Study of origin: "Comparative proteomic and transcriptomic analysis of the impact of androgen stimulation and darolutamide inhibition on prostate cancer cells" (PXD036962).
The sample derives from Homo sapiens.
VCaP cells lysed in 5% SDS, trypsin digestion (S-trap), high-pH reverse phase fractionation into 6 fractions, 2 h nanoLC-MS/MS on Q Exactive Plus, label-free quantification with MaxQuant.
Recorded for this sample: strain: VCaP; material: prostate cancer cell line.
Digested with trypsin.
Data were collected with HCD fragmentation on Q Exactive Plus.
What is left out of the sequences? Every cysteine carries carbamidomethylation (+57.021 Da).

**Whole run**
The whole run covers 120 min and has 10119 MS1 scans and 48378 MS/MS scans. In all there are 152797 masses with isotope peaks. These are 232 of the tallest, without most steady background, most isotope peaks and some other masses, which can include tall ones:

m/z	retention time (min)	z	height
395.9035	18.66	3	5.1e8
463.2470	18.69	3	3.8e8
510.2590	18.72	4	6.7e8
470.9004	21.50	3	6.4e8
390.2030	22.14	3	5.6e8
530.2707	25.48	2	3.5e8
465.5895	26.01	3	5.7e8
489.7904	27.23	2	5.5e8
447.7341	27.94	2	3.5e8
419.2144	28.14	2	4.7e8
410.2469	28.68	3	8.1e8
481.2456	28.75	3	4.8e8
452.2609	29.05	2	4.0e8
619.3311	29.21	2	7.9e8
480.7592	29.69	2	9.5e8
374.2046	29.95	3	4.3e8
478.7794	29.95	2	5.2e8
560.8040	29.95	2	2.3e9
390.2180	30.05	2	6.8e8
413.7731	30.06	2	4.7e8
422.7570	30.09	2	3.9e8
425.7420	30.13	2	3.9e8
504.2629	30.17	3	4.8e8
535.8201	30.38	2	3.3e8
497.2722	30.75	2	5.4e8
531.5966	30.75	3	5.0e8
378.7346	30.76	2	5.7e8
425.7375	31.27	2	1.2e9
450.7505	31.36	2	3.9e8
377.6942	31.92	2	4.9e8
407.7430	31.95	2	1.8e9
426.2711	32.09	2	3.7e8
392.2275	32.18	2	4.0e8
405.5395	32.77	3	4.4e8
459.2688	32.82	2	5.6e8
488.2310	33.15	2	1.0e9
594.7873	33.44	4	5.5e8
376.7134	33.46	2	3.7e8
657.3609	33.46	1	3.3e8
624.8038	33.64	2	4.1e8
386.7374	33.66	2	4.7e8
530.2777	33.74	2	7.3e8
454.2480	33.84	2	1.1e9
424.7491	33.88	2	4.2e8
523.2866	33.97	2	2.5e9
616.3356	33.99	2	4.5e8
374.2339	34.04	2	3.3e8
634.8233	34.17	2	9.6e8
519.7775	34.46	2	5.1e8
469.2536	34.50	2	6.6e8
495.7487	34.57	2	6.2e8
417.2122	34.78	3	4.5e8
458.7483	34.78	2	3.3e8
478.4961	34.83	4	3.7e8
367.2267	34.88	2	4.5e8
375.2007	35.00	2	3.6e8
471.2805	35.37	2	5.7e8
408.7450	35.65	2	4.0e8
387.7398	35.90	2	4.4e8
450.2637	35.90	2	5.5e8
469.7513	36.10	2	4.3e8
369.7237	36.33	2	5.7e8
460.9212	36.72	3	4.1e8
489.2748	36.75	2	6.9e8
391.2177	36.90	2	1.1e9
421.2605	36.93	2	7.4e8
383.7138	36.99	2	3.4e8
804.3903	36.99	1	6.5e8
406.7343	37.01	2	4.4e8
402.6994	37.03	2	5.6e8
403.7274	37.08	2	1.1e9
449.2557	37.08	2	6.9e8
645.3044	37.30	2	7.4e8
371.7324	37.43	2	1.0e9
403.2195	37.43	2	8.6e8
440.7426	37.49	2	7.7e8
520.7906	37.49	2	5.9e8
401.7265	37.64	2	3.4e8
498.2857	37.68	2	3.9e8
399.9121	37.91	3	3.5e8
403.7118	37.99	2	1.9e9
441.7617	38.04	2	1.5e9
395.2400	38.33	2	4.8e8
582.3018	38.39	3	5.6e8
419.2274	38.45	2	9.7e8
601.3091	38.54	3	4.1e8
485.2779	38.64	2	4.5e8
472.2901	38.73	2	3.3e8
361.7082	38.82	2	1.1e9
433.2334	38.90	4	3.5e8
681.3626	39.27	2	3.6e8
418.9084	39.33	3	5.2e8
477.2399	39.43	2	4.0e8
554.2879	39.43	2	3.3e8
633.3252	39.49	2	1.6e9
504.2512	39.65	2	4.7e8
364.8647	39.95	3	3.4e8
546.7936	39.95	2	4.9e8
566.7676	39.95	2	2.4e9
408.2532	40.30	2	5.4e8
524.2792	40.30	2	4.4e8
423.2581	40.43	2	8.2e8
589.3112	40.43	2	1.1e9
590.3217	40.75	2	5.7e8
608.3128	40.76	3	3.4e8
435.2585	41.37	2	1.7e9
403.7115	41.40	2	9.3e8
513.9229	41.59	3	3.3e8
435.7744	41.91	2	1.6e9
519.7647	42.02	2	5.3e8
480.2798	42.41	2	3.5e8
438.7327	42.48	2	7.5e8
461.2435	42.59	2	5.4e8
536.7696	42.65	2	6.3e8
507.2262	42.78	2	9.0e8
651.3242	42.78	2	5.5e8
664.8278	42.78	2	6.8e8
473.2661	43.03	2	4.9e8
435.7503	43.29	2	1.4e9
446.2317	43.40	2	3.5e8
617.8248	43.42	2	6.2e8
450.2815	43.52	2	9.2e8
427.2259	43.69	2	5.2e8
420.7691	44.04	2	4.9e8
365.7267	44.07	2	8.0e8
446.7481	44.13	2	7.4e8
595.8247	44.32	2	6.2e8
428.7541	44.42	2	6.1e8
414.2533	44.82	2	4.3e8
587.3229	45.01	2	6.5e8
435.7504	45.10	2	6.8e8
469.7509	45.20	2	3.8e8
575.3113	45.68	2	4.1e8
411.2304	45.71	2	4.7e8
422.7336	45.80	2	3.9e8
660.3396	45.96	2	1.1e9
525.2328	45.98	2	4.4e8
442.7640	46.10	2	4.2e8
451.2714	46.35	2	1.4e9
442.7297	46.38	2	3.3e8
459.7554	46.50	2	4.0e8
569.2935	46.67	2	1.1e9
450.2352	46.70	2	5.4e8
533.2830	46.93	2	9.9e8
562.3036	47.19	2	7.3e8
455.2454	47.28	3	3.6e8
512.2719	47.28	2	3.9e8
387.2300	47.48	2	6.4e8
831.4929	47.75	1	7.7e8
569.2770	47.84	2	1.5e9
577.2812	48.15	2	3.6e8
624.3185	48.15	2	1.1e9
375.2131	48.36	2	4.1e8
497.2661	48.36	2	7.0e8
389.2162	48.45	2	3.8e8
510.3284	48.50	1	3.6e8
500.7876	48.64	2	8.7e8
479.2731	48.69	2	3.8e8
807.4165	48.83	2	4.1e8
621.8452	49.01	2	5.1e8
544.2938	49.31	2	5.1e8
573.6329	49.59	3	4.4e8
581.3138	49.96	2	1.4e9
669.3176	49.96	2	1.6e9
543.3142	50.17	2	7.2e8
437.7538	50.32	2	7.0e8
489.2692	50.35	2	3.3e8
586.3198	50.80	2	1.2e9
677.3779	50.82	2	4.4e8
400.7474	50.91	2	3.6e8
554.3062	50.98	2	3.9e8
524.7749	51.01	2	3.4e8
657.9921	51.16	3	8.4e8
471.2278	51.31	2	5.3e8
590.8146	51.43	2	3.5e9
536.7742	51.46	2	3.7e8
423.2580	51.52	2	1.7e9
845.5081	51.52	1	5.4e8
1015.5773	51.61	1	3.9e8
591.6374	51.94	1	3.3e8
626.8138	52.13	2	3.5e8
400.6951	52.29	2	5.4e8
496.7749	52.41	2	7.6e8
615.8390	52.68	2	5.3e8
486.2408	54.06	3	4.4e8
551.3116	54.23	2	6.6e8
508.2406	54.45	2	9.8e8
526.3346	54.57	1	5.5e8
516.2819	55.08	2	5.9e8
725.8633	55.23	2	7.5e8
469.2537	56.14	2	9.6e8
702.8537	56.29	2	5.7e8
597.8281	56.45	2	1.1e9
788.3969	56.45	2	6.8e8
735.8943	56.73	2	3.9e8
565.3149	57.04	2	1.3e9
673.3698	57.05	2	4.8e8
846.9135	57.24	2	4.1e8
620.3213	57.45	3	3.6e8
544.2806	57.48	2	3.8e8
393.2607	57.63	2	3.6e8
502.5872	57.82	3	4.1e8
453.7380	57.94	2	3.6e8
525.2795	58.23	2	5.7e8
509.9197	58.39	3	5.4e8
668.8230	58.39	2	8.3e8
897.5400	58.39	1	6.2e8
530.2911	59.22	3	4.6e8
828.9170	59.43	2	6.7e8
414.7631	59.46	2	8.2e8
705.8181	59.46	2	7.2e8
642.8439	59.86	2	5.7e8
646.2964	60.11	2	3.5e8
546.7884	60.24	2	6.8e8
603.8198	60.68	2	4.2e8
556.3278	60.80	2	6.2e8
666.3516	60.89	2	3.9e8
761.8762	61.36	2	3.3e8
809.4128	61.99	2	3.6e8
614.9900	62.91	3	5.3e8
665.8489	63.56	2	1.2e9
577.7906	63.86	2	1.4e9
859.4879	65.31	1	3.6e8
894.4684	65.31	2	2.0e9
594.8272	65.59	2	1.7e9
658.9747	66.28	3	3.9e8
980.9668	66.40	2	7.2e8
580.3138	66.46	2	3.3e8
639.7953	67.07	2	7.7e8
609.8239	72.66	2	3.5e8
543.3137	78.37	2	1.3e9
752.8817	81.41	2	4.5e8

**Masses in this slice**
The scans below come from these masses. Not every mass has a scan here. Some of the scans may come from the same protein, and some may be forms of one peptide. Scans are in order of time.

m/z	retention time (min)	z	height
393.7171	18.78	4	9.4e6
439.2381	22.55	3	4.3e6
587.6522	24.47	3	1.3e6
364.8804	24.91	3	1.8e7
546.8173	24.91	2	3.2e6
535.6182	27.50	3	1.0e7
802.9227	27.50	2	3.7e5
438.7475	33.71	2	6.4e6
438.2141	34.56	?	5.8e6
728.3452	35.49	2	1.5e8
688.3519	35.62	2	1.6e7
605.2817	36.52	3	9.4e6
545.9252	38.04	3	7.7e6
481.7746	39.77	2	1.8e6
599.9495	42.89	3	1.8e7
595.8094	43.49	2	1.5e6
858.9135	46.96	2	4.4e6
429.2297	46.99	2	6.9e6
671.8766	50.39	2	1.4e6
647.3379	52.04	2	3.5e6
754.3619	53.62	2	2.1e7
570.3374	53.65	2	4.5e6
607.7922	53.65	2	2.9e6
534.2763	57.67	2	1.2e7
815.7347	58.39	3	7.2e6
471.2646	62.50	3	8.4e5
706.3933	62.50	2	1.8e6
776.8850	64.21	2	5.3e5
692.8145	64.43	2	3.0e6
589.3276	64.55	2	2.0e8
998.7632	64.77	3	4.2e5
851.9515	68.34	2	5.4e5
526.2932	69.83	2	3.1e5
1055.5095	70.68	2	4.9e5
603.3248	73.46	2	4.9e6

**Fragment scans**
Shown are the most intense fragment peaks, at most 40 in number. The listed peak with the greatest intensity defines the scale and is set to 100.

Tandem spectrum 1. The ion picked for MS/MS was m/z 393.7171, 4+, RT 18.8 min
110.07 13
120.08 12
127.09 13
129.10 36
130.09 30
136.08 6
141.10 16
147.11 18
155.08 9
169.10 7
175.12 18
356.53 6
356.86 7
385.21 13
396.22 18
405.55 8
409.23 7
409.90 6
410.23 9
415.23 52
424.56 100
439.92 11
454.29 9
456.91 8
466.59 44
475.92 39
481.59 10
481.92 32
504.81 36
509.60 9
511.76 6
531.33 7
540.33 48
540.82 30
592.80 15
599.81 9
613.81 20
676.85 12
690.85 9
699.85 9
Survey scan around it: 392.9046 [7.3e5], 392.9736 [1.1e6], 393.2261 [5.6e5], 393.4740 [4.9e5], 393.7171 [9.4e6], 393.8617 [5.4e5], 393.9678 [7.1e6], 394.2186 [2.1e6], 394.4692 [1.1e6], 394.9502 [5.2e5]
Top hit: no confident match

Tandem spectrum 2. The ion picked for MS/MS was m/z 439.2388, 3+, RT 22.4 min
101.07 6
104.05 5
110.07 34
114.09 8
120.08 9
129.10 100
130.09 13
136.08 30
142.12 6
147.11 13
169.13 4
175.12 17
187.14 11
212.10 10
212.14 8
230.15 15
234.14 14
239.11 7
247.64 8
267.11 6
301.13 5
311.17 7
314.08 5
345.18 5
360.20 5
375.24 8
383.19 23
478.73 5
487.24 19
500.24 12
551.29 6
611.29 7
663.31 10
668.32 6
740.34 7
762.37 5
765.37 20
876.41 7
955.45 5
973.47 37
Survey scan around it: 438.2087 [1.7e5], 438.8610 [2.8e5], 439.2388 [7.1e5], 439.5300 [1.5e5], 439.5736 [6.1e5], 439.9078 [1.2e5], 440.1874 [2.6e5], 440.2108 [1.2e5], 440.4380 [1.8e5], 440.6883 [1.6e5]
Top hit: ITKPNVYHESK
Estimated confidence: confident
Lower-ranked matches: none in contention
Source protein: Double-stranded RNA-specific editase 1 (ADARB1, P78563)
Ion assignments: {"Imm-H": 110.07, "y1-H2O": 129.10, "y1-NH3": 130.09, "Imm-Y": 136.08, "y1": 147.11, "a2": 187.14, "internal PN": 212.10, "internal TK-H2O": 212.14, "internal TK": 230.15, "y2": 234.14, "internal HE-CO": 239.11, "internal HE": 267.11, "internal YH": 301.13, "internal PNV": 311.17, "y3-H2O": 345.18, "y8^2": 487.24, "y4": 500.24, "y9^2": 551.29, "internal PNVYH": 611.29, "y5": 663.31, "internal PNVYHE": 740.34, "y6": 762.37, "y7": 876.41, "y8": 973.47}

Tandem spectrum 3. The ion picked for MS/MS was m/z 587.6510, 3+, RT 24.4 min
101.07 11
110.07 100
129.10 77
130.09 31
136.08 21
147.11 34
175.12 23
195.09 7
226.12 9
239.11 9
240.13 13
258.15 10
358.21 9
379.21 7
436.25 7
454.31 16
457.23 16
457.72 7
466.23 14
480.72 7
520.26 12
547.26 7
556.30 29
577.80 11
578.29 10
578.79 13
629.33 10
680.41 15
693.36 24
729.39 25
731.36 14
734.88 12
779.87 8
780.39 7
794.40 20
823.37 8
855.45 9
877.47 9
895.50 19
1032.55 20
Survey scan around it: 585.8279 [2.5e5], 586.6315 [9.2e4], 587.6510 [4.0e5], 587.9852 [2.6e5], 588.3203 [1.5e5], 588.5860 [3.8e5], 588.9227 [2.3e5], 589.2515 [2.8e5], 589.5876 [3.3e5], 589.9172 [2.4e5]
Top hit: RLLAPEAGSHPQQTQK
Estimated confidence: probable
Lower-ranked matches: none in contention
Source protein: Torsin-1A-interacting protein 2 (TOR1AIP2, Q8NFQ8)
Ion assignments: {"Imm-Q": 101.07, "Imm-H": 110.07, "y1-H2O": 129.10, "y1-NH3": 130.09, "y1": 147.11, "internal PQ": 226.12, "y2-NH3": 258.15, "y3-H2O": 358.21, "b4": 454.31, "b11-H2O^2": 556.30, "b12^2": 629.33, "b6": 680.41, "b13^2": 693.36, "y6": 729.39, "b14-H2O^2": 734.88, "y15-NH3^2": 794.40, "b9-H2O": 877.47, "b9": 895.50, "b10": 1032.55}

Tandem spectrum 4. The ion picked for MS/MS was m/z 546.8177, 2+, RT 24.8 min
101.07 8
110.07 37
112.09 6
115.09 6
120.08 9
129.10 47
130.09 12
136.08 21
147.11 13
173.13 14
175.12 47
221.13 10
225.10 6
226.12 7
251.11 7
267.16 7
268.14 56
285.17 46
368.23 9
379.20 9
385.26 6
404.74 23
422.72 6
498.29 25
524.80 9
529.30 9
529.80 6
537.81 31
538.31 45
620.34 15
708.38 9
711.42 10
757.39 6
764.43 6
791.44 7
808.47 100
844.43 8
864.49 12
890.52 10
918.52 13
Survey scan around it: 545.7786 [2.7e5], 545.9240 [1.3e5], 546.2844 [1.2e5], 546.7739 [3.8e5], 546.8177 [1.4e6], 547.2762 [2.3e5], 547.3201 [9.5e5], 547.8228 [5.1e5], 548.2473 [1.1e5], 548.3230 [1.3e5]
Top hit: QRPPQTPLR
Estimated confidence: confident
Lower-ranked matches: none in contention
Source protein: Constitutive coactivator of PPAR-gamma-like protein 1 (FAM120A, Q9NZB2)
Ion assignments: {"a1": 101.07, "Imm-R-NH3": 112.09, "y1": 175.12, "internal PQ": 226.12, "b2-H2O": 267.16, "b2-NH3": 268.14, "b2": 285.17, "y3-NH3": 368.23, "y3": 385.26, "y7^2": 404.74, "precursor-H2O^2": 537.81, "precursor-NH3^2": 538.31, "b6": 708.38, "y6": 711.42, "y7-NH3": 791.44, "y7": 808.47, "a8": 890.52, "b8": 918.52}

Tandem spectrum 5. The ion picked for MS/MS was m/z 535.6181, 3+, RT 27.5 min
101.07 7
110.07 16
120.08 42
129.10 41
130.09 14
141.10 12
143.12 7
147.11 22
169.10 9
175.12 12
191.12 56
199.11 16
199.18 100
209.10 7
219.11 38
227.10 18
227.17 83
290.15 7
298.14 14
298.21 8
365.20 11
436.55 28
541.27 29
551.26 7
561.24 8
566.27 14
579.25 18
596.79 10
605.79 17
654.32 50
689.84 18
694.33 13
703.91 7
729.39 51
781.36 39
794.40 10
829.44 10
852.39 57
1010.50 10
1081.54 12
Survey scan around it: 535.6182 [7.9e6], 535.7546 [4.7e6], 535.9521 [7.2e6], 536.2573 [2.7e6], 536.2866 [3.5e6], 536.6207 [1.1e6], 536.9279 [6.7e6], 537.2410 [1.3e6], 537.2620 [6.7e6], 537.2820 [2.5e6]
Against scan 3, the neutral mass is about 156.10 Da lighter. Recurring here: scan 3's y1 and y6. Shifted by that mass: scan 3's b4 to 298.21 (b3 here).
Top hit: LLAPEAGSHPQQTQK
Estimated confidence: confident
Lower-ranked matches: none in contention
Source protein: Torsin-1A-interacting protein 2 (TOR1AIP2, Q8NFQ8)
Ion assignments: {"Imm-Q": 101.07, "Imm-H": 110.07, "y1-H2O": 129.10, "y1-NH3": 130.09, "internal AP-CO": 141.10, "y1": 147.11, "internal AP": 169.10, "internal PE-CO": 199.11, "a2": 199.18, "internal PE": 227.10, "b2": 227.17, "internal APE": 298.14, "b3": 298.21, "y6^2": 365.20, "y12^3": 436.55, "y10^2": 541.27, "internal PEAGSH": 579.25, "y11-H2O^2": 596.79, "y11^2": 605.79, "y12^2": 654.32, "y13^2": 689.84, "y6": 729.39, "y9": 1010.50, "y10": 1081.54}

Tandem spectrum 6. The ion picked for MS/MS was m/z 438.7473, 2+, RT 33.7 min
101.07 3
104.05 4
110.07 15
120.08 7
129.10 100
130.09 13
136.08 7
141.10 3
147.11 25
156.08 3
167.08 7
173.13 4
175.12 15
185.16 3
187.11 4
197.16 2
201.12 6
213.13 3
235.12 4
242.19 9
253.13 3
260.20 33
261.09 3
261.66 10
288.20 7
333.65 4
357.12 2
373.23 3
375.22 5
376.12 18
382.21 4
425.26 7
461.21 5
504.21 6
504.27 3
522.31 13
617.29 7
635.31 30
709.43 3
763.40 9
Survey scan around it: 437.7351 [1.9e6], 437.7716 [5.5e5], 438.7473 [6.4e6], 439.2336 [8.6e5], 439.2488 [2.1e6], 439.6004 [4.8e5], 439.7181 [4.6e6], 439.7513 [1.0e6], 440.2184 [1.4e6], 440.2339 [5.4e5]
Top hit: LKMEDIK
Estimated confidence: confident
Lower-ranked matches: none in contention
Source protein: RUN and FYVE domain-containing protein 1 (RUFY1, Q96T51)
Ion assignments: {"Imm-M": 104.05, "y1-H2O": 129.10, "y1-NH3": 130.09, "y1": 147.11, "b2": 242.19, "y2": 260.20, "b3": 373.23, "y3": 375.22, "internal MED": 376.12, "y6^2": 382.21, "internal KMED": 504.21, "y4": 504.27, "b5": 617.29, "y5": 635.31, "y6": 763.40}

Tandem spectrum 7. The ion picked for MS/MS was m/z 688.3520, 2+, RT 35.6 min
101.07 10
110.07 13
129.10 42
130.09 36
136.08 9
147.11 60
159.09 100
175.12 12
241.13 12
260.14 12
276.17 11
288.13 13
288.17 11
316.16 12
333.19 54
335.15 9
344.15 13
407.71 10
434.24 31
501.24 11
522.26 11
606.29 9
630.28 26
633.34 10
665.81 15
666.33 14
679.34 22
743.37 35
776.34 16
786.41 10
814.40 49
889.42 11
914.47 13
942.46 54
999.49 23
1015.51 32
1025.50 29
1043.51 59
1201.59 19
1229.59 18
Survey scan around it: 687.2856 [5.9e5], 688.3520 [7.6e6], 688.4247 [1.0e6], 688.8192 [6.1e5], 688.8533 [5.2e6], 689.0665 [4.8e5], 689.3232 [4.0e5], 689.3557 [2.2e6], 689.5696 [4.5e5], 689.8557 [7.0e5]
Top hit: TRNEELAQTWK
Estimated confidence: confident
Lower-ranked matches: none in contention
Source protein: Nuclear protein localization protein 4 homolog (NPLOC4, Q8TAT6)
Ion assignments: {"Imm-Q": 101.07, "y1-H2O": 129.10, "y1-NH3": 130.09, "y1": 147.11, "Imm-W": 159.09, "b2-NH3": 241.13, "internal TW-CO": 260.14, "internal TW": 288.13, "y2-NH3": 316.16, "y2": 333.19, "b7^2": 407.71, "y3": 434.24, "b4": 501.24, "b9^2": 522.26, "b10-H2O^2": 606.29, "b5": 630.28, "y5": 633.34, "precursor-H2O^2": 679.34, "b6": 743.37, "a7": 786.41, "b7": 814.40, "a8": 914.47, "b8": 942.46, "a9": 1015.51, "b9-H2O": 1025.50, "b9": 1043.51, "a10": 1201.59, "b10": 1229.59}

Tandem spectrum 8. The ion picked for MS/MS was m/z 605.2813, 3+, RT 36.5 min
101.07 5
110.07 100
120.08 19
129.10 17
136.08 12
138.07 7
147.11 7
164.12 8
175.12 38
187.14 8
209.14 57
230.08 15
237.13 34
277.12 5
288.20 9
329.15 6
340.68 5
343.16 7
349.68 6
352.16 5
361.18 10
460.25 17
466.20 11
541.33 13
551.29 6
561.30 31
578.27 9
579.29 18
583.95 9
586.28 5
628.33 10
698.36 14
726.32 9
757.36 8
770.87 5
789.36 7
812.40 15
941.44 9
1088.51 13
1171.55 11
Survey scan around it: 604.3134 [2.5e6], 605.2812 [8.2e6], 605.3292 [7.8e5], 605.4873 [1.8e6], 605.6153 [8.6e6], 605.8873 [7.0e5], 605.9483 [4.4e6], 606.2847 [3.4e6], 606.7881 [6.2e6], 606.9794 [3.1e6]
Top hit: HVDNIM(+15.99)FENHTVADR
Estimated confidence: confident
Lower-ranked matches: none in contention
Source protein: Nuclear protein localization protein 4 homolog (NPLOC4, Q8TAT6)
Ion assignments: {"Imm-H": 110.07, "Imm-F": 120.08, "y1": 175.12, "a2": 209.14, "internal DN": 230.08, "b2": 237.13, "internal FE": 277.12, "internal VDN": 329.15, "y6-H2O^2": 340.68, "internal DNI": 343.16, "y6^2": 349.68, "b3": 352.16, "y3": 361.18, "y4": 460.25, "b4": 466.20, "a5": 551.29, "y5": 561.30, "b5": 579.29, "precursor-CH4SO^3": 583.95, "y6": 698.36, "b6": 726.32, "y13-CH4SO^2": 757.36, "y13^2": 789.36, "y7": 812.40, "y8": 941.44, "y9": 1088.51, "y10-CH4SO": 1171.55}

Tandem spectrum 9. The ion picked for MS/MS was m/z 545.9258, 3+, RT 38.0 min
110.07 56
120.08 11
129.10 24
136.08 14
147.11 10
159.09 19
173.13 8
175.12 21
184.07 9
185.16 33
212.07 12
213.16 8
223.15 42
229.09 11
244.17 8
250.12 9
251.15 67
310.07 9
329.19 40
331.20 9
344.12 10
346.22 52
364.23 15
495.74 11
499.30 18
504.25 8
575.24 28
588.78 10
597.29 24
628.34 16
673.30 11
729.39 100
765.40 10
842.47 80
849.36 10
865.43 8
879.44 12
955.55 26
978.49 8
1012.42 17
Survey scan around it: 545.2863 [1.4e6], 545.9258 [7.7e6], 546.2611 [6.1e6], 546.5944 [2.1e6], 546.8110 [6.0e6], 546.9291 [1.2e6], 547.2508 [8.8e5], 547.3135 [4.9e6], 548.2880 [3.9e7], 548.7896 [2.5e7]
Top hit: NNDVWQNHEAVPGR
Estimated confidence: confident
Lower-ranked matches: none in contention
Source protein: Golgi integral membrane protein 4 (GOLIM4, O00461)
Ion assignments: {"Imm-H": 110.07, "Imm-W": 159.09, "y1": 175.12, "b2-NH3": 212.07, "b2": 229.09, "y3": 329.19, "b3": 344.12, "y9-NH3^2": 495.74, "y5": 499.30, "y9^2": 504.25, "y10-NH3^2": 588.78, "y10^2": 597.29, "y6": 628.34, "y7": 765.40, "y8": 879.44}
Likely also present: HLLPVETQR [z=2] - b2 251.15, b3 364.23, y6 729.39, y7 842.47, y8 955.55

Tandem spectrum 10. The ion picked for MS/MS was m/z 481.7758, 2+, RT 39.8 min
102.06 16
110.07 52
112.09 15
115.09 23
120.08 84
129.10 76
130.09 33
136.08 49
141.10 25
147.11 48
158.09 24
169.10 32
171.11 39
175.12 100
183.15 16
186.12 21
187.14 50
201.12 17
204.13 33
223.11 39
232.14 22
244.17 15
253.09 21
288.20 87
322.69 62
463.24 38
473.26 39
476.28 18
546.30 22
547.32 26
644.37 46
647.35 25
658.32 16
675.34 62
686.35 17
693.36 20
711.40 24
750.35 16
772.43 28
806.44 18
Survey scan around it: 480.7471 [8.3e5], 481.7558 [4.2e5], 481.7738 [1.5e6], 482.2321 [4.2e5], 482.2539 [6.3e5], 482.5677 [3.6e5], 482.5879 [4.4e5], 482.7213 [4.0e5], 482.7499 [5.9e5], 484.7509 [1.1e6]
Top hit: RIFEEIR
Estimated confidence: probable
Lower-ranked matches: none in contention
Source protein: Nardilysin (NRDC, O43847)
Ion assignments: {"Imm-E": 102.06, "Imm-R-NH3": 112.09, "Imm-F": 120.08, "y1-NH3": 158.09, "y1": 175.12, "y2": 288.20, "precursor-NH3^2": 473.26, "b4": 546.30, "a5": 647.35, "b5-NH3": 658.32, "b5": 675.34, "y5": 693.36, "y6": 806.44}

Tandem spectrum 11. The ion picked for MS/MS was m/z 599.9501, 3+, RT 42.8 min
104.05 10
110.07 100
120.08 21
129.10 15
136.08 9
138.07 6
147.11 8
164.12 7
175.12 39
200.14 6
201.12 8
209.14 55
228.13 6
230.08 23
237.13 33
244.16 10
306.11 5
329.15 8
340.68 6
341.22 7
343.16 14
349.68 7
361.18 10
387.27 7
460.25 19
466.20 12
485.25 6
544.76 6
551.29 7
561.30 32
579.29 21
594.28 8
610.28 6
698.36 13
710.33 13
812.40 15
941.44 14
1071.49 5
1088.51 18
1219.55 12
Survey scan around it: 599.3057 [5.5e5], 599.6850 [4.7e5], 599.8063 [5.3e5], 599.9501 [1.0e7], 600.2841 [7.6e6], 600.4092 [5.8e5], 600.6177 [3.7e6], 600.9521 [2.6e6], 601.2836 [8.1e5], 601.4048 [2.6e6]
Against scan 8, this peptide measures about 15.99 Da lighter. The peaks in common include scan 8's y3, y4, y5, y6, y6^2, y7, y8 and y9. Moved by the same mass: that scan's b6 to 710.33.
Top hit: HVDNIMFENHTVADR
Estimated confidence: confident
Lower-ranked matches: none in contention
Source protein: Nuclear protein localization protein 4 homolog (NPLOC4, Q8TAT6)
Ion assignments: {"Imm-M": 104.05, "Imm-H": 110.07, "Imm-F": 120.08, "y1": 175.12, "internal NI-CO": 200.14, "internal TV": 201.12, "a2": 209.14, "internal NI": 228.13, "internal DN": 230.08, "b2": 237.13, "internal VDN": 329.15, "y6-H2O^2": 340.68, "internal DNI": 343.16, "y6^2": 349.68, "y3": 361.18, "y4": 460.25, "b4": 466.20, "y9^2": 544.76, "a5": 551.29, "y5": 561.30, "b5": 579.29, "precursor-NH3^3": 594.28, "y10^2": 610.28, "y6": 698.36, "b6": 710.33, "y7": 812.40, "y8": 941.44, "y9-NH3": 1071.49, "y9": 1088.51, "y10": 1219.55}

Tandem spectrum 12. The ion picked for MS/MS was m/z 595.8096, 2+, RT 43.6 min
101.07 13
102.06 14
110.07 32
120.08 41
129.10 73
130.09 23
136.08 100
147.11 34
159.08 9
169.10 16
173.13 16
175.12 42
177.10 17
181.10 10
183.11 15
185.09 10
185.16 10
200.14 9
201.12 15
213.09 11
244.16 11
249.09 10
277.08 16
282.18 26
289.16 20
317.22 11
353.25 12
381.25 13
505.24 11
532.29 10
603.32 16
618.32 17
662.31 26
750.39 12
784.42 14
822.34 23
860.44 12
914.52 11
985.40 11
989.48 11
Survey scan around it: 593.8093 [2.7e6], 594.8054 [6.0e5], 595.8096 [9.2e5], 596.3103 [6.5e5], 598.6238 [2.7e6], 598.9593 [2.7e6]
Top hit: VTEELLTDNR at M+1
Estimated confidence: likely
Lower-ranked matches: none in contention
Ion assignments: {"Imm-E": 102.06, "a2": 173.13, "y1": 175.12, "b2-H2O": 183.11, "b2": 201.12, "y2": 289.16, "y4": 505.24, "y5": 618.32, "y7": 860.44, "y8": 989.48}

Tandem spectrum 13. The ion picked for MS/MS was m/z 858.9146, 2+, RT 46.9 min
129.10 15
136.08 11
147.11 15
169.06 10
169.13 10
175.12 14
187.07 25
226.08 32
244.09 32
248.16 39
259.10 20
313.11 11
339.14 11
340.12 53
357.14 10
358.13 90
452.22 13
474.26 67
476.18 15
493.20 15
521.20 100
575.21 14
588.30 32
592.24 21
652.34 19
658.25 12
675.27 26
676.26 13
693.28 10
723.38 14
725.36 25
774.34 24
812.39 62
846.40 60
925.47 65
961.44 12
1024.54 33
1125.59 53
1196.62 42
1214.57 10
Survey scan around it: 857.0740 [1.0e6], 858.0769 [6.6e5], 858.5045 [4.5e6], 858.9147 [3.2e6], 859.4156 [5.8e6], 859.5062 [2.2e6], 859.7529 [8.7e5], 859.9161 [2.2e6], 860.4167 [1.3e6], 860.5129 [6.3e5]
Top hit: (+27.99)-ASGNYATVISHNPETK
Estimated confidence: probable
Lower-ranked matches: none in contention
Source protein: Large ribosomal subunit protein uL2 (RPL8, P62917)
Ion assignments: {"y1-H2O": 129.10, "Imm-Y": 136.08, "y1": 147.11, "b2-H2O": 169.06, "b2": 187.07, "b3-H2O": 226.08, "b3": 244.09, "y2": 248.16, "internal SGN": 259.10, "internal SHN": 339.14, "b4-H2O": 340.12, "b4": 358.13, "internal ISHN": 452.22, "y4": 474.26, "a5": 493.20, "b5": 521.20, "b6-NH3": 575.21, "y5": 588.30, "b6": 592.24, "b7-H2O": 675.27, "b7": 693.28, "y6": 725.36, "b8-H2O": 774.34, "y7": 812.39, "y8": 925.47, "y9": 1024.54, "y10": 1125.59, "y11": 1196.62}

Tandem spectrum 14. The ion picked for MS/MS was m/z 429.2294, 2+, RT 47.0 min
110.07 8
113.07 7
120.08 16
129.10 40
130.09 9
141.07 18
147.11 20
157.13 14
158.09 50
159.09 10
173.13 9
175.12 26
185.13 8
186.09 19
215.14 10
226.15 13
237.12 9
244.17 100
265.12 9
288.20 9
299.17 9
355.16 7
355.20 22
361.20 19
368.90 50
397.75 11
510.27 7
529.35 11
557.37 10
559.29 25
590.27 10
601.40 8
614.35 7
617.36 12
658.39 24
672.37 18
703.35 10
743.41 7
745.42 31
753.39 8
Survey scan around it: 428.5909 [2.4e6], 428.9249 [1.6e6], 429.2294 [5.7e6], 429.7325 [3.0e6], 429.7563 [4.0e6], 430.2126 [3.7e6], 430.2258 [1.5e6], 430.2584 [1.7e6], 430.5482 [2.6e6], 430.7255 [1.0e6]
Top hit: NALWEPK
Estimated confidence: confident
Lower-ranked matches: none in contention
Source protein: Nuclear nucleic acid-binding protein C1D (C1D, Q13901)
Ion assignments: {"y1-H2O": 129.10, "y1-NH3": 130.09, "y1": 147.11, "internal AL-CO": 157.13, "a2": 158.09, "Imm-W": 159.09, "internal AL": 185.13, "b2": 186.09, "y2-H2O": 226.15, "y2": 244.17, "b3": 299.17, "y3-H2O": 355.20, "y4": 559.29, "y5": 672.37, "y6": 743.41}

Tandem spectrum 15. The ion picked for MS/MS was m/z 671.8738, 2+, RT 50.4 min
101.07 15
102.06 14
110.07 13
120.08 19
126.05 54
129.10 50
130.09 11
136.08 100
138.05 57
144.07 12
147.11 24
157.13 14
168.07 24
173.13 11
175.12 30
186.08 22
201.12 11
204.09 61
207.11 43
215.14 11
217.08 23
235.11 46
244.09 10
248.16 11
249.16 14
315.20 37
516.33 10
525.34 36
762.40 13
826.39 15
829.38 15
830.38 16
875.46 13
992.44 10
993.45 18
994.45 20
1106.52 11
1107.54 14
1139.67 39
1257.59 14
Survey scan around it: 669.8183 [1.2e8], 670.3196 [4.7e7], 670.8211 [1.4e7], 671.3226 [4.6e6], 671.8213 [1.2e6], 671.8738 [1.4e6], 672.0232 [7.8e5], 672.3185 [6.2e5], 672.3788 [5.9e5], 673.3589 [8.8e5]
Top hit: no confident match

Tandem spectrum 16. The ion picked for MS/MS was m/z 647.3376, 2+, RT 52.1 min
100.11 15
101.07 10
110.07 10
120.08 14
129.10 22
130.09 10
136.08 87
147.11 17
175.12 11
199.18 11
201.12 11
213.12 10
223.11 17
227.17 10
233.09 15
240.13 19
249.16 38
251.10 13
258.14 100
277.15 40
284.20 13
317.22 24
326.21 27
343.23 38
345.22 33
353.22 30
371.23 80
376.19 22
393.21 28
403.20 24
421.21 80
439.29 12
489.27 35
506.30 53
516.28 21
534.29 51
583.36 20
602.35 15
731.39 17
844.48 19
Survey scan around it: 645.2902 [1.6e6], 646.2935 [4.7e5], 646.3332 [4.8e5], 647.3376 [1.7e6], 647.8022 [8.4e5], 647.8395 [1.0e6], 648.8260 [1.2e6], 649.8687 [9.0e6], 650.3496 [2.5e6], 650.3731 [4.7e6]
Top hit: YSAQIEDLQVK
Estimated confidence: confident
Lower-ranked matches: none in contention
Source protein: Ski oncogene (SKI, P12755)
Ion assignments: {"Imm-Q": 101.07, "y1-H2O": 129.10, "y1-NH3": 130.09, "Imm-Y": 136.08, "y1": 147.11, "a2": 223.11, "b2-H2O": 233.09, "b2": 251.10, "y5": 602.35, "y6": 731.39, "y7": 844.48}

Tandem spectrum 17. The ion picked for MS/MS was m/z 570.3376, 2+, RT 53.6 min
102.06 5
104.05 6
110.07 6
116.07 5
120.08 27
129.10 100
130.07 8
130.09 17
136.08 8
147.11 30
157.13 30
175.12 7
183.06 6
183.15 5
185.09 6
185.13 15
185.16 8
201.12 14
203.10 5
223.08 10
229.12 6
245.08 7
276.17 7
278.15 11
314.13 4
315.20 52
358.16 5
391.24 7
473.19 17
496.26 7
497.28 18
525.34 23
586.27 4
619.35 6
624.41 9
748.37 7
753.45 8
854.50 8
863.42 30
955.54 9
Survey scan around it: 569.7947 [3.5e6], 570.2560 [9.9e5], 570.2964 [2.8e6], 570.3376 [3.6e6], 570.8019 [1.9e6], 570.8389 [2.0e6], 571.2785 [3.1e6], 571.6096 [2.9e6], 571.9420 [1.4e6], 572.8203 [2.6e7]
Top hit: ALTTEVPIPAK
Estimated confidence: confident
Lower-ranked matches: none in contention
Source protein: Isoform 4 of Host cell factor 1 (HCFC1, P51610-4)
Ion assignments: {"Imm-E": 102.06, "y1-H2O": 129.10, "y1-NH3": 130.09, "y1": 147.11, "a2": 157.13, "b2": 185.13, "y2-NH3": 201.12, "y3": 315.20, "y5": 525.34, "y6": 624.41, "y7": 753.45, "y8": 854.50, "y9": 955.54}

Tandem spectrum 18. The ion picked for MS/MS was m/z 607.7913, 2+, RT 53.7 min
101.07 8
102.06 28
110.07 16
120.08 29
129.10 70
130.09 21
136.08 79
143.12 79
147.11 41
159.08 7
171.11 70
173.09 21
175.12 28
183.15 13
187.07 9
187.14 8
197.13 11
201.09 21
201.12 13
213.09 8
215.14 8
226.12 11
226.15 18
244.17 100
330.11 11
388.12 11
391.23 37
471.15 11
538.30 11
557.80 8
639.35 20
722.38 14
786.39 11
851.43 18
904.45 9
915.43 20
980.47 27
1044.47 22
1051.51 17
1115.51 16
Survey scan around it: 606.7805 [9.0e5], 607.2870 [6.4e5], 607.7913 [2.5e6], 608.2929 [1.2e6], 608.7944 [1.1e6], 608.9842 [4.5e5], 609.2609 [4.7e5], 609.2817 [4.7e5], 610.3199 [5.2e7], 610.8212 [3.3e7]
Top hit: VAEEM(+15.99)TFFPK
Estimated confidence: confident
Lower-ranked matches: none in contention
Source protein: Torsin-1A (TOR1A, O14656)
Ion assignments: {"Imm-E": 102.06, "Imm-F": 120.08, "y1-H2O": 129.10, "y1-NH3": 130.09, "a2": 143.12, "y1": 147.11, "b2": 171.11, "internal AE-CO": 173.09, "internal AE": 201.09, "y2-H2O": 226.15, "y2": 244.17, "y3": 391.23, "y4": 538.30, "y5": 639.35, "y6-CH4SO": 722.38, "y6": 786.39, "y7-CH4SO": 851.43, "y7": 915.43, "y8-CH4SO": 980.47, "y8": 1044.47, "y9-CH4SO": 1051.51, "y9": 1115.51}

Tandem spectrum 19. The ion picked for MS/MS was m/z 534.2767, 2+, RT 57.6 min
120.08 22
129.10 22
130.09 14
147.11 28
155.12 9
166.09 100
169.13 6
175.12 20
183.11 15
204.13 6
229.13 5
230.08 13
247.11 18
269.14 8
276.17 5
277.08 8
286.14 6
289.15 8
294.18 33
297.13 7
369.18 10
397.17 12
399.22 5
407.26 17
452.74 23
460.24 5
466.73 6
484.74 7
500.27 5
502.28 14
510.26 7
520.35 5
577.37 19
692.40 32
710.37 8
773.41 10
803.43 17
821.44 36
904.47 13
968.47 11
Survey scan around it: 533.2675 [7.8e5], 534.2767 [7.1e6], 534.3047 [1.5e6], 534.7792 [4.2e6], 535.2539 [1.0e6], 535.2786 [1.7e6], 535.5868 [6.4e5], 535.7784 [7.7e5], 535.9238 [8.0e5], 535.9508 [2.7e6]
Top hit: VM(+15.99)EN(+0.98)GLLFK
Estimated confidence: confident
Lower-ranked matches: none in contention
Source protein: Glycerol-3-phosphate dehydrogenase 1-like protein (GPD1L, Q8N335)
Ion assignments: {"Imm-F": 120.08, "y1-H2O": 129.10, "y1-NH3": 130.09, "y1": 147.11, "b2-CH4SO": 183.11, "b2": 247.11, "y2-H2O": 276.17, "internal M(+15.99)E": 277.08, "internal N(+0.98)GL": 286.14, "y2": 294.18, "internal N(+0.98)GLL": 399.22, "y3": 407.26, "y8-CH4SO^2": 452.74, "y8^2": 484.74, "precursor-CH4SO^2": 502.28, "y4": 520.35, "y5": 577.37, "y6": 692.40, "b7-CH4SO": 710.37, "y7-H2O": 803.43, "y7": 821.44, "y8-CH4SO": 904.47, "y8": 968.47}

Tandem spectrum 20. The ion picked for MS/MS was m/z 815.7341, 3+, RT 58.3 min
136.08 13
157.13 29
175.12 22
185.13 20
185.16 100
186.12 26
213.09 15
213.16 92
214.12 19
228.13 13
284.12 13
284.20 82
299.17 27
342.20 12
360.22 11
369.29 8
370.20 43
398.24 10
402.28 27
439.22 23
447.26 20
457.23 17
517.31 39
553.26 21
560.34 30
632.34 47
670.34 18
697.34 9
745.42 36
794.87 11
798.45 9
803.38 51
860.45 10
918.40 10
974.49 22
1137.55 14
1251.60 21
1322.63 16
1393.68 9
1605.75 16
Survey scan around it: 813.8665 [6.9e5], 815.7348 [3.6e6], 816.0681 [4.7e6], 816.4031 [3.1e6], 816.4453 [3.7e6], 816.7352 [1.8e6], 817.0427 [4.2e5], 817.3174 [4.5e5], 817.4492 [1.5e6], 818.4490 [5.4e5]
Top hit: VIAINVDDPDAANYNDIN(+0.98)DVKR
Estimated confidence: confident
Lower-ranked matches: none in contention
Source protein: Inorganic pyrophosphatase (PPA1, Q15181)
Ion assignments: {"Imm-Y": 136.08, "internal IA-CO": 157.13, "y1": 175.12, "internal IA": 185.13, "a2": 185.16, "internal NV-CO": 186.12, "internal DP": 213.09, "b2": 213.16, "internal NV": 214.12, "internal IN": 228.13, "internal PDA": 284.12, "b3": 284.20, "internal AIN": 299.17, "internal AINV": 398.24, "y3": 402.28, "y4": 517.31, "y5": 632.34, "y12^2": 697.34, "y6": 745.42, "y14-NH3^2": 794.87, "y14^2": 803.38, "y7": 860.45, "y16^2": 918.40, "y8": 974.49, "y9": 1137.55, "y10": 1251.60, "y11": 1322.63, "y12": 1393.68, "y14": 1605.75}

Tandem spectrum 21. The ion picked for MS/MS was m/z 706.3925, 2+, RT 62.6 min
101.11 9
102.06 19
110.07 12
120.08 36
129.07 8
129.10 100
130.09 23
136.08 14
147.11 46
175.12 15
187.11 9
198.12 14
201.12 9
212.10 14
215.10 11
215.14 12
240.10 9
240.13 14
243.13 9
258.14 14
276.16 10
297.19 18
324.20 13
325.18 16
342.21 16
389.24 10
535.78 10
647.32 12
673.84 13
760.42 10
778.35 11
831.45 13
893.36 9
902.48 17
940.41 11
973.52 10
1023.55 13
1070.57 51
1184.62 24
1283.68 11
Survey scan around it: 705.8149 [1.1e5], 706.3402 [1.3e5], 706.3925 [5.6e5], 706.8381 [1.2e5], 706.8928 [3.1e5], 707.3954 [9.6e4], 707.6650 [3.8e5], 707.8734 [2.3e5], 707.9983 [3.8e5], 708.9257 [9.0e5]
Top hit: KVNPAAALEELEK
Estimated confidence: confident
Lower-ranked matches: none in contention
Source protein: U3 small nucleolar RNA-associated protein 14 homolog A (UTP14A, Q9BVJ6)
Ion assignments: {"a1": 101.11, "Imm-E": 102.06, "y1-H2O": 129.10, "y1-NH3": 130.09, "y1": 147.11, "internal NP": 212.10, "internal LE-CO": 215.14, "internal PAA": 240.13, "internal LE": 243.13, "y2-H2O": 258.14, "y2": 276.16, "b3-H2O": 324.20, "b3-NH3": 325.18, "b3": 342.21, "y3": 389.24, "y10^2": 535.78, "y5": 647.32, "y6": 760.42, "y7": 831.45, "y8": 902.48, "y9": 973.52, "b10": 1023.55, "y10": 1070.57, "y11": 1184.62, "y12": 1283.68}

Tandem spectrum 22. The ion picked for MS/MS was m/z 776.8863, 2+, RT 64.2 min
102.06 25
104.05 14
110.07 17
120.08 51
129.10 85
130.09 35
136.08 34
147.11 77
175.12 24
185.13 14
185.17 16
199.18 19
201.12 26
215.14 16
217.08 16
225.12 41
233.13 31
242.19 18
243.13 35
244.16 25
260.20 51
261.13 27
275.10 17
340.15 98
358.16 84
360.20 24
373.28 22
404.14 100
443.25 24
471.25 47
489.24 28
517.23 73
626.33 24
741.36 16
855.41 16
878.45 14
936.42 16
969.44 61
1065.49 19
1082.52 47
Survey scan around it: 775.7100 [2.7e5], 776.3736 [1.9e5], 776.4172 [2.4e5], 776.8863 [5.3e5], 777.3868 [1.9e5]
Top hit: (+27.99)-LTDIINNDHENVK
Estimated confidence: probable
Lower-ranked matches: none in contention
Source protein: Glycerol-3-phosphate dehydrogenase 1-like protein (GPD1L, Q8N335)
Ion assignments: {"Imm-E": 102.06, "Imm-H": 110.07, "y1-H2O": 129.10, "y1-NH3": 130.09, "y1": 147.11, "a2": 215.14, "internal TD": 217.08, "b2-H2O": 225.12, "b2": 243.13, "b3-H2O": 340.15, "b3": 358.16, "a4": 443.25, "b4": 471.25, "y5": 626.33, "y6": 741.36, "y7": 855.41, "y8": 969.44, "y9-NH3": 1065.49, "y9": 1082.52}

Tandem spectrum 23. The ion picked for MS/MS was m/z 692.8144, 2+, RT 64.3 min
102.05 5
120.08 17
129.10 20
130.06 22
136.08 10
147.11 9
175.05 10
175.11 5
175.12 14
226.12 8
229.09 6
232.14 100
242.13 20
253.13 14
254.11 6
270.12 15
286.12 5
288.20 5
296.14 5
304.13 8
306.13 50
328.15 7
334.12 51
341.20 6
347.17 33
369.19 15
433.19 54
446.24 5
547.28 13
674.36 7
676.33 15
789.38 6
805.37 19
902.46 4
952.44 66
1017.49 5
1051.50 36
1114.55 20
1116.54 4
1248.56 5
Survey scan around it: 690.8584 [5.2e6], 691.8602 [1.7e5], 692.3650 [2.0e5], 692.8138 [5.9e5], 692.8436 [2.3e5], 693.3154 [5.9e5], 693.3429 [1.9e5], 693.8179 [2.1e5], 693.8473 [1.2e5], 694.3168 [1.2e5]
Top hit: M(+15.99)WVFEETVN(+0.98)GR
Estimated confidence: confident
Lower-ranked matches: none in contention
Source protein: Glycerol-3-phosphate dehydrogenase 1-like protein (GPD1L, Q8N335)
Ion assignments: {"Imm-E": 102.05, "Imm-F": 120.08, "y1": 175.12, "y2": 232.14, "b2-CH4SO": 270.12, "a2": 306.13, "b2": 334.12, "y3": 347.17, "b3-CH4SO": 369.19, "b3": 433.19, "y4": 446.24, "y5": 547.28, "y6": 676.33, "y7": 805.37, "y8": 952.44, "y9": 1051.50}

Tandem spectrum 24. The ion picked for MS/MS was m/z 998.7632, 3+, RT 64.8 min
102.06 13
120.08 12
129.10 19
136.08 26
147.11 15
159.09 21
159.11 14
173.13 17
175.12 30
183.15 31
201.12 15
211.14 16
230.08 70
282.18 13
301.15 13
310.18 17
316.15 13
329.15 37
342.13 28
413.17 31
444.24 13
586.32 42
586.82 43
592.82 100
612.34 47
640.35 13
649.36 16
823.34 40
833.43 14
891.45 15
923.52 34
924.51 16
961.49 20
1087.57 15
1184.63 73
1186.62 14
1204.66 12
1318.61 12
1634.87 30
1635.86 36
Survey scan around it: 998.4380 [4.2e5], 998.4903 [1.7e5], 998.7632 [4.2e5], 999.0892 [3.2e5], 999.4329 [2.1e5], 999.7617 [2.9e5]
Top hit: no confident match

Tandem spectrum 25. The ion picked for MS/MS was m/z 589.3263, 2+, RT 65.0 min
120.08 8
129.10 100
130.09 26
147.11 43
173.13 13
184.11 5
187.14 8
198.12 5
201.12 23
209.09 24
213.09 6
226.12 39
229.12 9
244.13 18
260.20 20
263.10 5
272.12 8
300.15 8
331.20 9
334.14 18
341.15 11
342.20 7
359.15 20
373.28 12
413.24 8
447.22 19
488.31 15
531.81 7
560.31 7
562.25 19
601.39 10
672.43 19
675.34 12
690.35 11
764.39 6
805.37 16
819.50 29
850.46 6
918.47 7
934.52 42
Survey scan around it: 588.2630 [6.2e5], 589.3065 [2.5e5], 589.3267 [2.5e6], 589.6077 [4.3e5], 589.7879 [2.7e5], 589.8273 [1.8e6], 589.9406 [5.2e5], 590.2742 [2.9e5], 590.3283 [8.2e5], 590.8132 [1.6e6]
Top hit: DKDFAIDIIK
Estimated confidence: confident
Lower-ranked matches: none in contention
Source protein: Inorganic pyrophosphatase (PPA1, Q15181)
Ion assignments: {"Imm-F": 120.08, "y1-H2O": 129.10, "y1-NH3": 130.09, "y1": 147.11, "internal ID-CO": 201.12, "b2-H2O": 226.12, "internal ID": 229.12, "b2": 244.13, "y2": 260.20, "internal DF": 263.10, "internal AID": 300.15, "internal DFA": 334.14, "b3-H2O": 341.15, "internal IDI": 342.20, "b3": 359.15, "y3": 373.28, "internal AIDI": 413.24, "internal DFAI": 447.22, "y4": 488.31, "y9^2": 531.81, "y5": 601.39, "y6": 672.43, "b6": 690.35, "b7": 805.37, "y7": 819.50, "b8": 918.47, "y8": 934.52}

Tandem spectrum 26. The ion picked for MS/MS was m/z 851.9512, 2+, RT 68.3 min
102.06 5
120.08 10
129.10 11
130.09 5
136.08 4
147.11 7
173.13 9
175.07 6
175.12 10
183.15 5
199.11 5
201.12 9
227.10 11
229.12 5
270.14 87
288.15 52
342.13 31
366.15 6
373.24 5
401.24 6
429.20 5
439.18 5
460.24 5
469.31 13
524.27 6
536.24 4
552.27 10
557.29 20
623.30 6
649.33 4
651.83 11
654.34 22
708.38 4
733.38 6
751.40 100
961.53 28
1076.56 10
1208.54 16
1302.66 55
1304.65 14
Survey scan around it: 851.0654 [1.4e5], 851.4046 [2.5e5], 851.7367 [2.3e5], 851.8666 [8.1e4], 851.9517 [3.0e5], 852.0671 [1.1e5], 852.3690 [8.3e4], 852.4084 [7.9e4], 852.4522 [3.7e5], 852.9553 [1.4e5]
Top hit: SSLLPEDPLPPPPSEK
Estimated confidence: confident
Lower-ranked matches: none in contention
Source protein: Zinc finger protein 827 (ZNF827, Q17R98)
Ion assignments: {"Imm-E": 102.06, "y1-H2O": 129.10, "y1-NH3": 130.09, "y1": 147.11, "internal SL-CO": 173.13, "b2": 175.07, "internal PE-CO": 199.11, "internal SL": 201.12, "internal PE": 227.10, "b3-H2O": 270.14, "b3": 288.15, "internal PED": 342.13, "a4": 373.24, "b4": 401.24, "internal PEDP": 439.18, "y4": 460.24, "internal PEDPL": 552.27, "y5": 557.29, "y12^2": 651.83, "y6": 654.34, "y13^2": 708.38, "y7-H2O": 733.38, "y7": 751.40, "y9": 961.53, "y10": 1076.56, "y12": 1302.66}

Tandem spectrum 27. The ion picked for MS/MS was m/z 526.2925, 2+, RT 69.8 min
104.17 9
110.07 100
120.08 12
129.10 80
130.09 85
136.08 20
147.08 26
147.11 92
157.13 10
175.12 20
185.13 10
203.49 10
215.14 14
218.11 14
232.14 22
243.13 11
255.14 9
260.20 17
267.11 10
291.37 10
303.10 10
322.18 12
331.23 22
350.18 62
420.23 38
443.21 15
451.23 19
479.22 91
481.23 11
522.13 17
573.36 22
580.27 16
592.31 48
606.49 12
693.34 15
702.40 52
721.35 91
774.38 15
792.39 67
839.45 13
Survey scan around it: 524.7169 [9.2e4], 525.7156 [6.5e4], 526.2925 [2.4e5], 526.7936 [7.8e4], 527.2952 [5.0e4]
Top hit: (+27.99)-LAHEIEALK
Estimated confidence: probable
Lower-ranked matches: none in contention
Source protein: Nardilysin (NRDC, O43847)
Ion assignments: {"Imm-H": 110.07, "y1-H2O": 129.10, "y1-NH3": 130.09, "y1": 147.11, "a2": 185.13, "internal EI-CO": 215.14, "internal EI": 243.13, "y2": 260.20, "internal HE": 267.11, "a3": 322.18, "y3": 331.23, "b3": 350.18, "y7^2": 420.23, "internal EIEA": 443.21, "a4": 451.23, "b4": 479.22, "y5": 573.36, "b5": 592.31, "y6": 702.40, "b6": 721.35, "b7-H2O": 774.38, "b7": 792.39, "y7": 839.45}

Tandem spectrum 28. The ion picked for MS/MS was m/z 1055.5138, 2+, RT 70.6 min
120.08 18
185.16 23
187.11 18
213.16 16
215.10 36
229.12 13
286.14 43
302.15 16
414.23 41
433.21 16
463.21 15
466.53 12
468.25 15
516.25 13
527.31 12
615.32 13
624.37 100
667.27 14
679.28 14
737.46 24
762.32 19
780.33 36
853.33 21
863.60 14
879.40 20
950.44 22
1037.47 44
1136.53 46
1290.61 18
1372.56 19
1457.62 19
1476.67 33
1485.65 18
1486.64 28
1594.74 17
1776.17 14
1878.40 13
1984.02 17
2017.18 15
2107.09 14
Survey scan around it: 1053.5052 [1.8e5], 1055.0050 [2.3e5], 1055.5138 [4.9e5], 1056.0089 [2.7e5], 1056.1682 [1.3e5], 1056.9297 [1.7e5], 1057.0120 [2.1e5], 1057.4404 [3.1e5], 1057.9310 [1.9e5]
Top hit: LVSTDTEDIVSAVTSEGSDGK
Estimated confidence: probable
Lower-ranked matches: none in contention
Source protein: Zinc finger protein 827 (ZNF827, Q17R98)
Ion assignments: {"a2": 185.16, "y2-NH3": 187.11, "b2": 213.16, "y5": 463.21, "y7": 679.28, "y8-H2O": 762.32, "y8": 780.33, "y9": 879.40, "y10": 950.44, "y11": 1037.47, "y12": 1136.53, "y15-NH3": 1476.67, "y16": 1594.74}

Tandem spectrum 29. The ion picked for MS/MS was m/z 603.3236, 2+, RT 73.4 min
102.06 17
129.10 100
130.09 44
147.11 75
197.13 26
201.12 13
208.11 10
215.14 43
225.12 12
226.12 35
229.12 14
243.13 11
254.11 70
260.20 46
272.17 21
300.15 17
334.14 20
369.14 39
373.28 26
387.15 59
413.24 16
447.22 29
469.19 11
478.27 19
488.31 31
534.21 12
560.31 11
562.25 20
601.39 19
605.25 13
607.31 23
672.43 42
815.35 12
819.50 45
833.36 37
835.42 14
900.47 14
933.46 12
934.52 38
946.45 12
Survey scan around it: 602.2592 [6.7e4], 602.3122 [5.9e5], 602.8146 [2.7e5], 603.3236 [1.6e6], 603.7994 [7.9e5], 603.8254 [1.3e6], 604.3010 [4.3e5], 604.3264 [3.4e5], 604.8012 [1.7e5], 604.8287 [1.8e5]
Relative to scan 25, this peptide measures about 27.99 Da heavier. Recurring here: that scan's y1, y2, y3, y4, y5, y6, y7 and y8. Moved by the same mass: that scan's b3 to 387.15, b7 to 833.36, b8 to 946.45.
Top hit: (+27.99)-DKDFAIDIIK
Estimated confidence: probable
Lower-ranked matches: none in contention
Source protein: Inorganic pyrophosphatase (PPA1, Q15181)
Ion assignments: {"y1-H2O": 129.10, "y1-NH3": 130.09, "y1": 147.11, "internal ID-CO": 201.12, "internal ID": 229.12, "b2-H2O": 254.11, "y2": 260.20, "internal AID": 300.15, "internal DFA": 334.14, "b3-H2O": 369.14, "y3": 373.28, "b3": 387.15, "internal AIDI": 413.24, "internal DFAI": 447.22, "y4": 488.31, "b4": 534.21, "y5": 601.39, "b5": 605.25, "y6": 672.43, "b7-H2O": 815.35, "y7": 819.50, "b7": 833.36, "y8": 934.52, "b8": 946.45}

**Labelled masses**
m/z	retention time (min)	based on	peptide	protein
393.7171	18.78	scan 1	unknown	-
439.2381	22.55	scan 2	ITKPNVYHESK	ADARB1
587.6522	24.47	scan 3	RLLAPEAGSHPQQTQK	TOR1AIP2
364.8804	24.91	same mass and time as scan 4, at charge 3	QRPPQTPLR	FAM120A
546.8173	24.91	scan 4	QRPPQTPLR	FAM120A
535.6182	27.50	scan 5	LLAPEAGSHPQQTQK	TOR1AIP2
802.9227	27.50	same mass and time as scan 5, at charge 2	LLAPEAGSHPQQTQK	TOR1AIP2
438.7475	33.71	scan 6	LKMEDIK	RUFY1
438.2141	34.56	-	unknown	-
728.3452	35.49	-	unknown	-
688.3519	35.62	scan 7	TRNEELAQTWK	NPLOC4
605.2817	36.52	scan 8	HVDNIM(+15.99)FENHTVADR	NPLOC4
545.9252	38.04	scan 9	NNDVWQNHEAVPGR	GOLIM4
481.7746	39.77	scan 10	RIFEEIR	NRDC
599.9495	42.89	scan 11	HVDNIMFENHTVADR	NPLOC4
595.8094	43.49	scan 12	VTEELLTDNR at M+1 (uncertain)	-
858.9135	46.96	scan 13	(+27.99)-ASGNYATVISHNPETK	RPL8
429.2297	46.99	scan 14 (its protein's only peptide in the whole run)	NALWEPK	C1D (rests on one peptide)
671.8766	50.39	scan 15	unknown	-
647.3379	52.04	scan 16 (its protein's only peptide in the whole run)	YSAQIEDLQVK	SKI (rests on one peptide)
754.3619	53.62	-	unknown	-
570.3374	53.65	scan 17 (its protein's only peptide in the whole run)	ALTTEVPIPAK	HCFC1 (rests on one peptide)
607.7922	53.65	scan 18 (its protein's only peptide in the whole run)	VAEEM(+15.99)TFFPK	TOR1A (rests on one peptide)
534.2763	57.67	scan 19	VM(+15.99)EN(+0.98)GLLFK	GPD1L
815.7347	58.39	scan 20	VIAINVDDPDAANYNDIN(+0.98)DVKR	PPA1
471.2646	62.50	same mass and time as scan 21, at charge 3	KVNPAAALEELEK	UTP14A
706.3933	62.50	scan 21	KVNPAAALEELEK	UTP14A
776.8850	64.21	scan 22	(+27.99)-LTDIINNDHENVK	GPD1L
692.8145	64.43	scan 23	M(+15.99)WVFEETVN(+0.98)GR	GPD1L
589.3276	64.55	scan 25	DKDFAIDIIK	PPA1
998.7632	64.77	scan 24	unknown	-
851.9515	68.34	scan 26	SSLLPEDPLPPPPSEK	ZNF827
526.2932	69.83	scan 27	(+27.99)-LAHEIEALK	NRDC
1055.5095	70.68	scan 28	LVSTDTEDIVSAVTSEGSDGK	ZNF827
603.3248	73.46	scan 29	(+27.99)-DKDFAIDIIK	PPA1

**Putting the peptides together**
- Scans 3 and 5: 2 peptides of Torsin-1A-interacting protein 2 (TOR1AIP2, Q8NFQ8). These scans cover residues 180-195 of its 470 residues.
- Scans 7, 8 and 11: 2 peptides of Nuclear protein localization protein 4 homolog (NPLOC4, Q8TAT6). These scans cover residues 222-236 and 534-544 of its 608 residues.
- Scans 10 and 27: 2 peptides of Nardilysin (NRDC, O43847). These scans cover residues 540-546 and 1053-1061 of its 1151 residues.
- Scans 19, 22 and 23: 3 peptides of Glycerol-3-phosphate dehydrogenase 1-like protein (GPD1L, Q8N335). These scans cover residues 40-50, 52-64 and 172-180 of its 351 residues.
- Scans 20, 25 and 29: 2 peptides of Inorganic pyrophosphatase (PPA1, Q15181). These scans cover residues 156-177 and 212-221 of its 289 residues.
- Scans 26 and 28: 2 peptides of Zinc finger protein 827 (ZNF827, Q17R98). These scans cover residues 307-322 and 871-891 of its 1081 residues.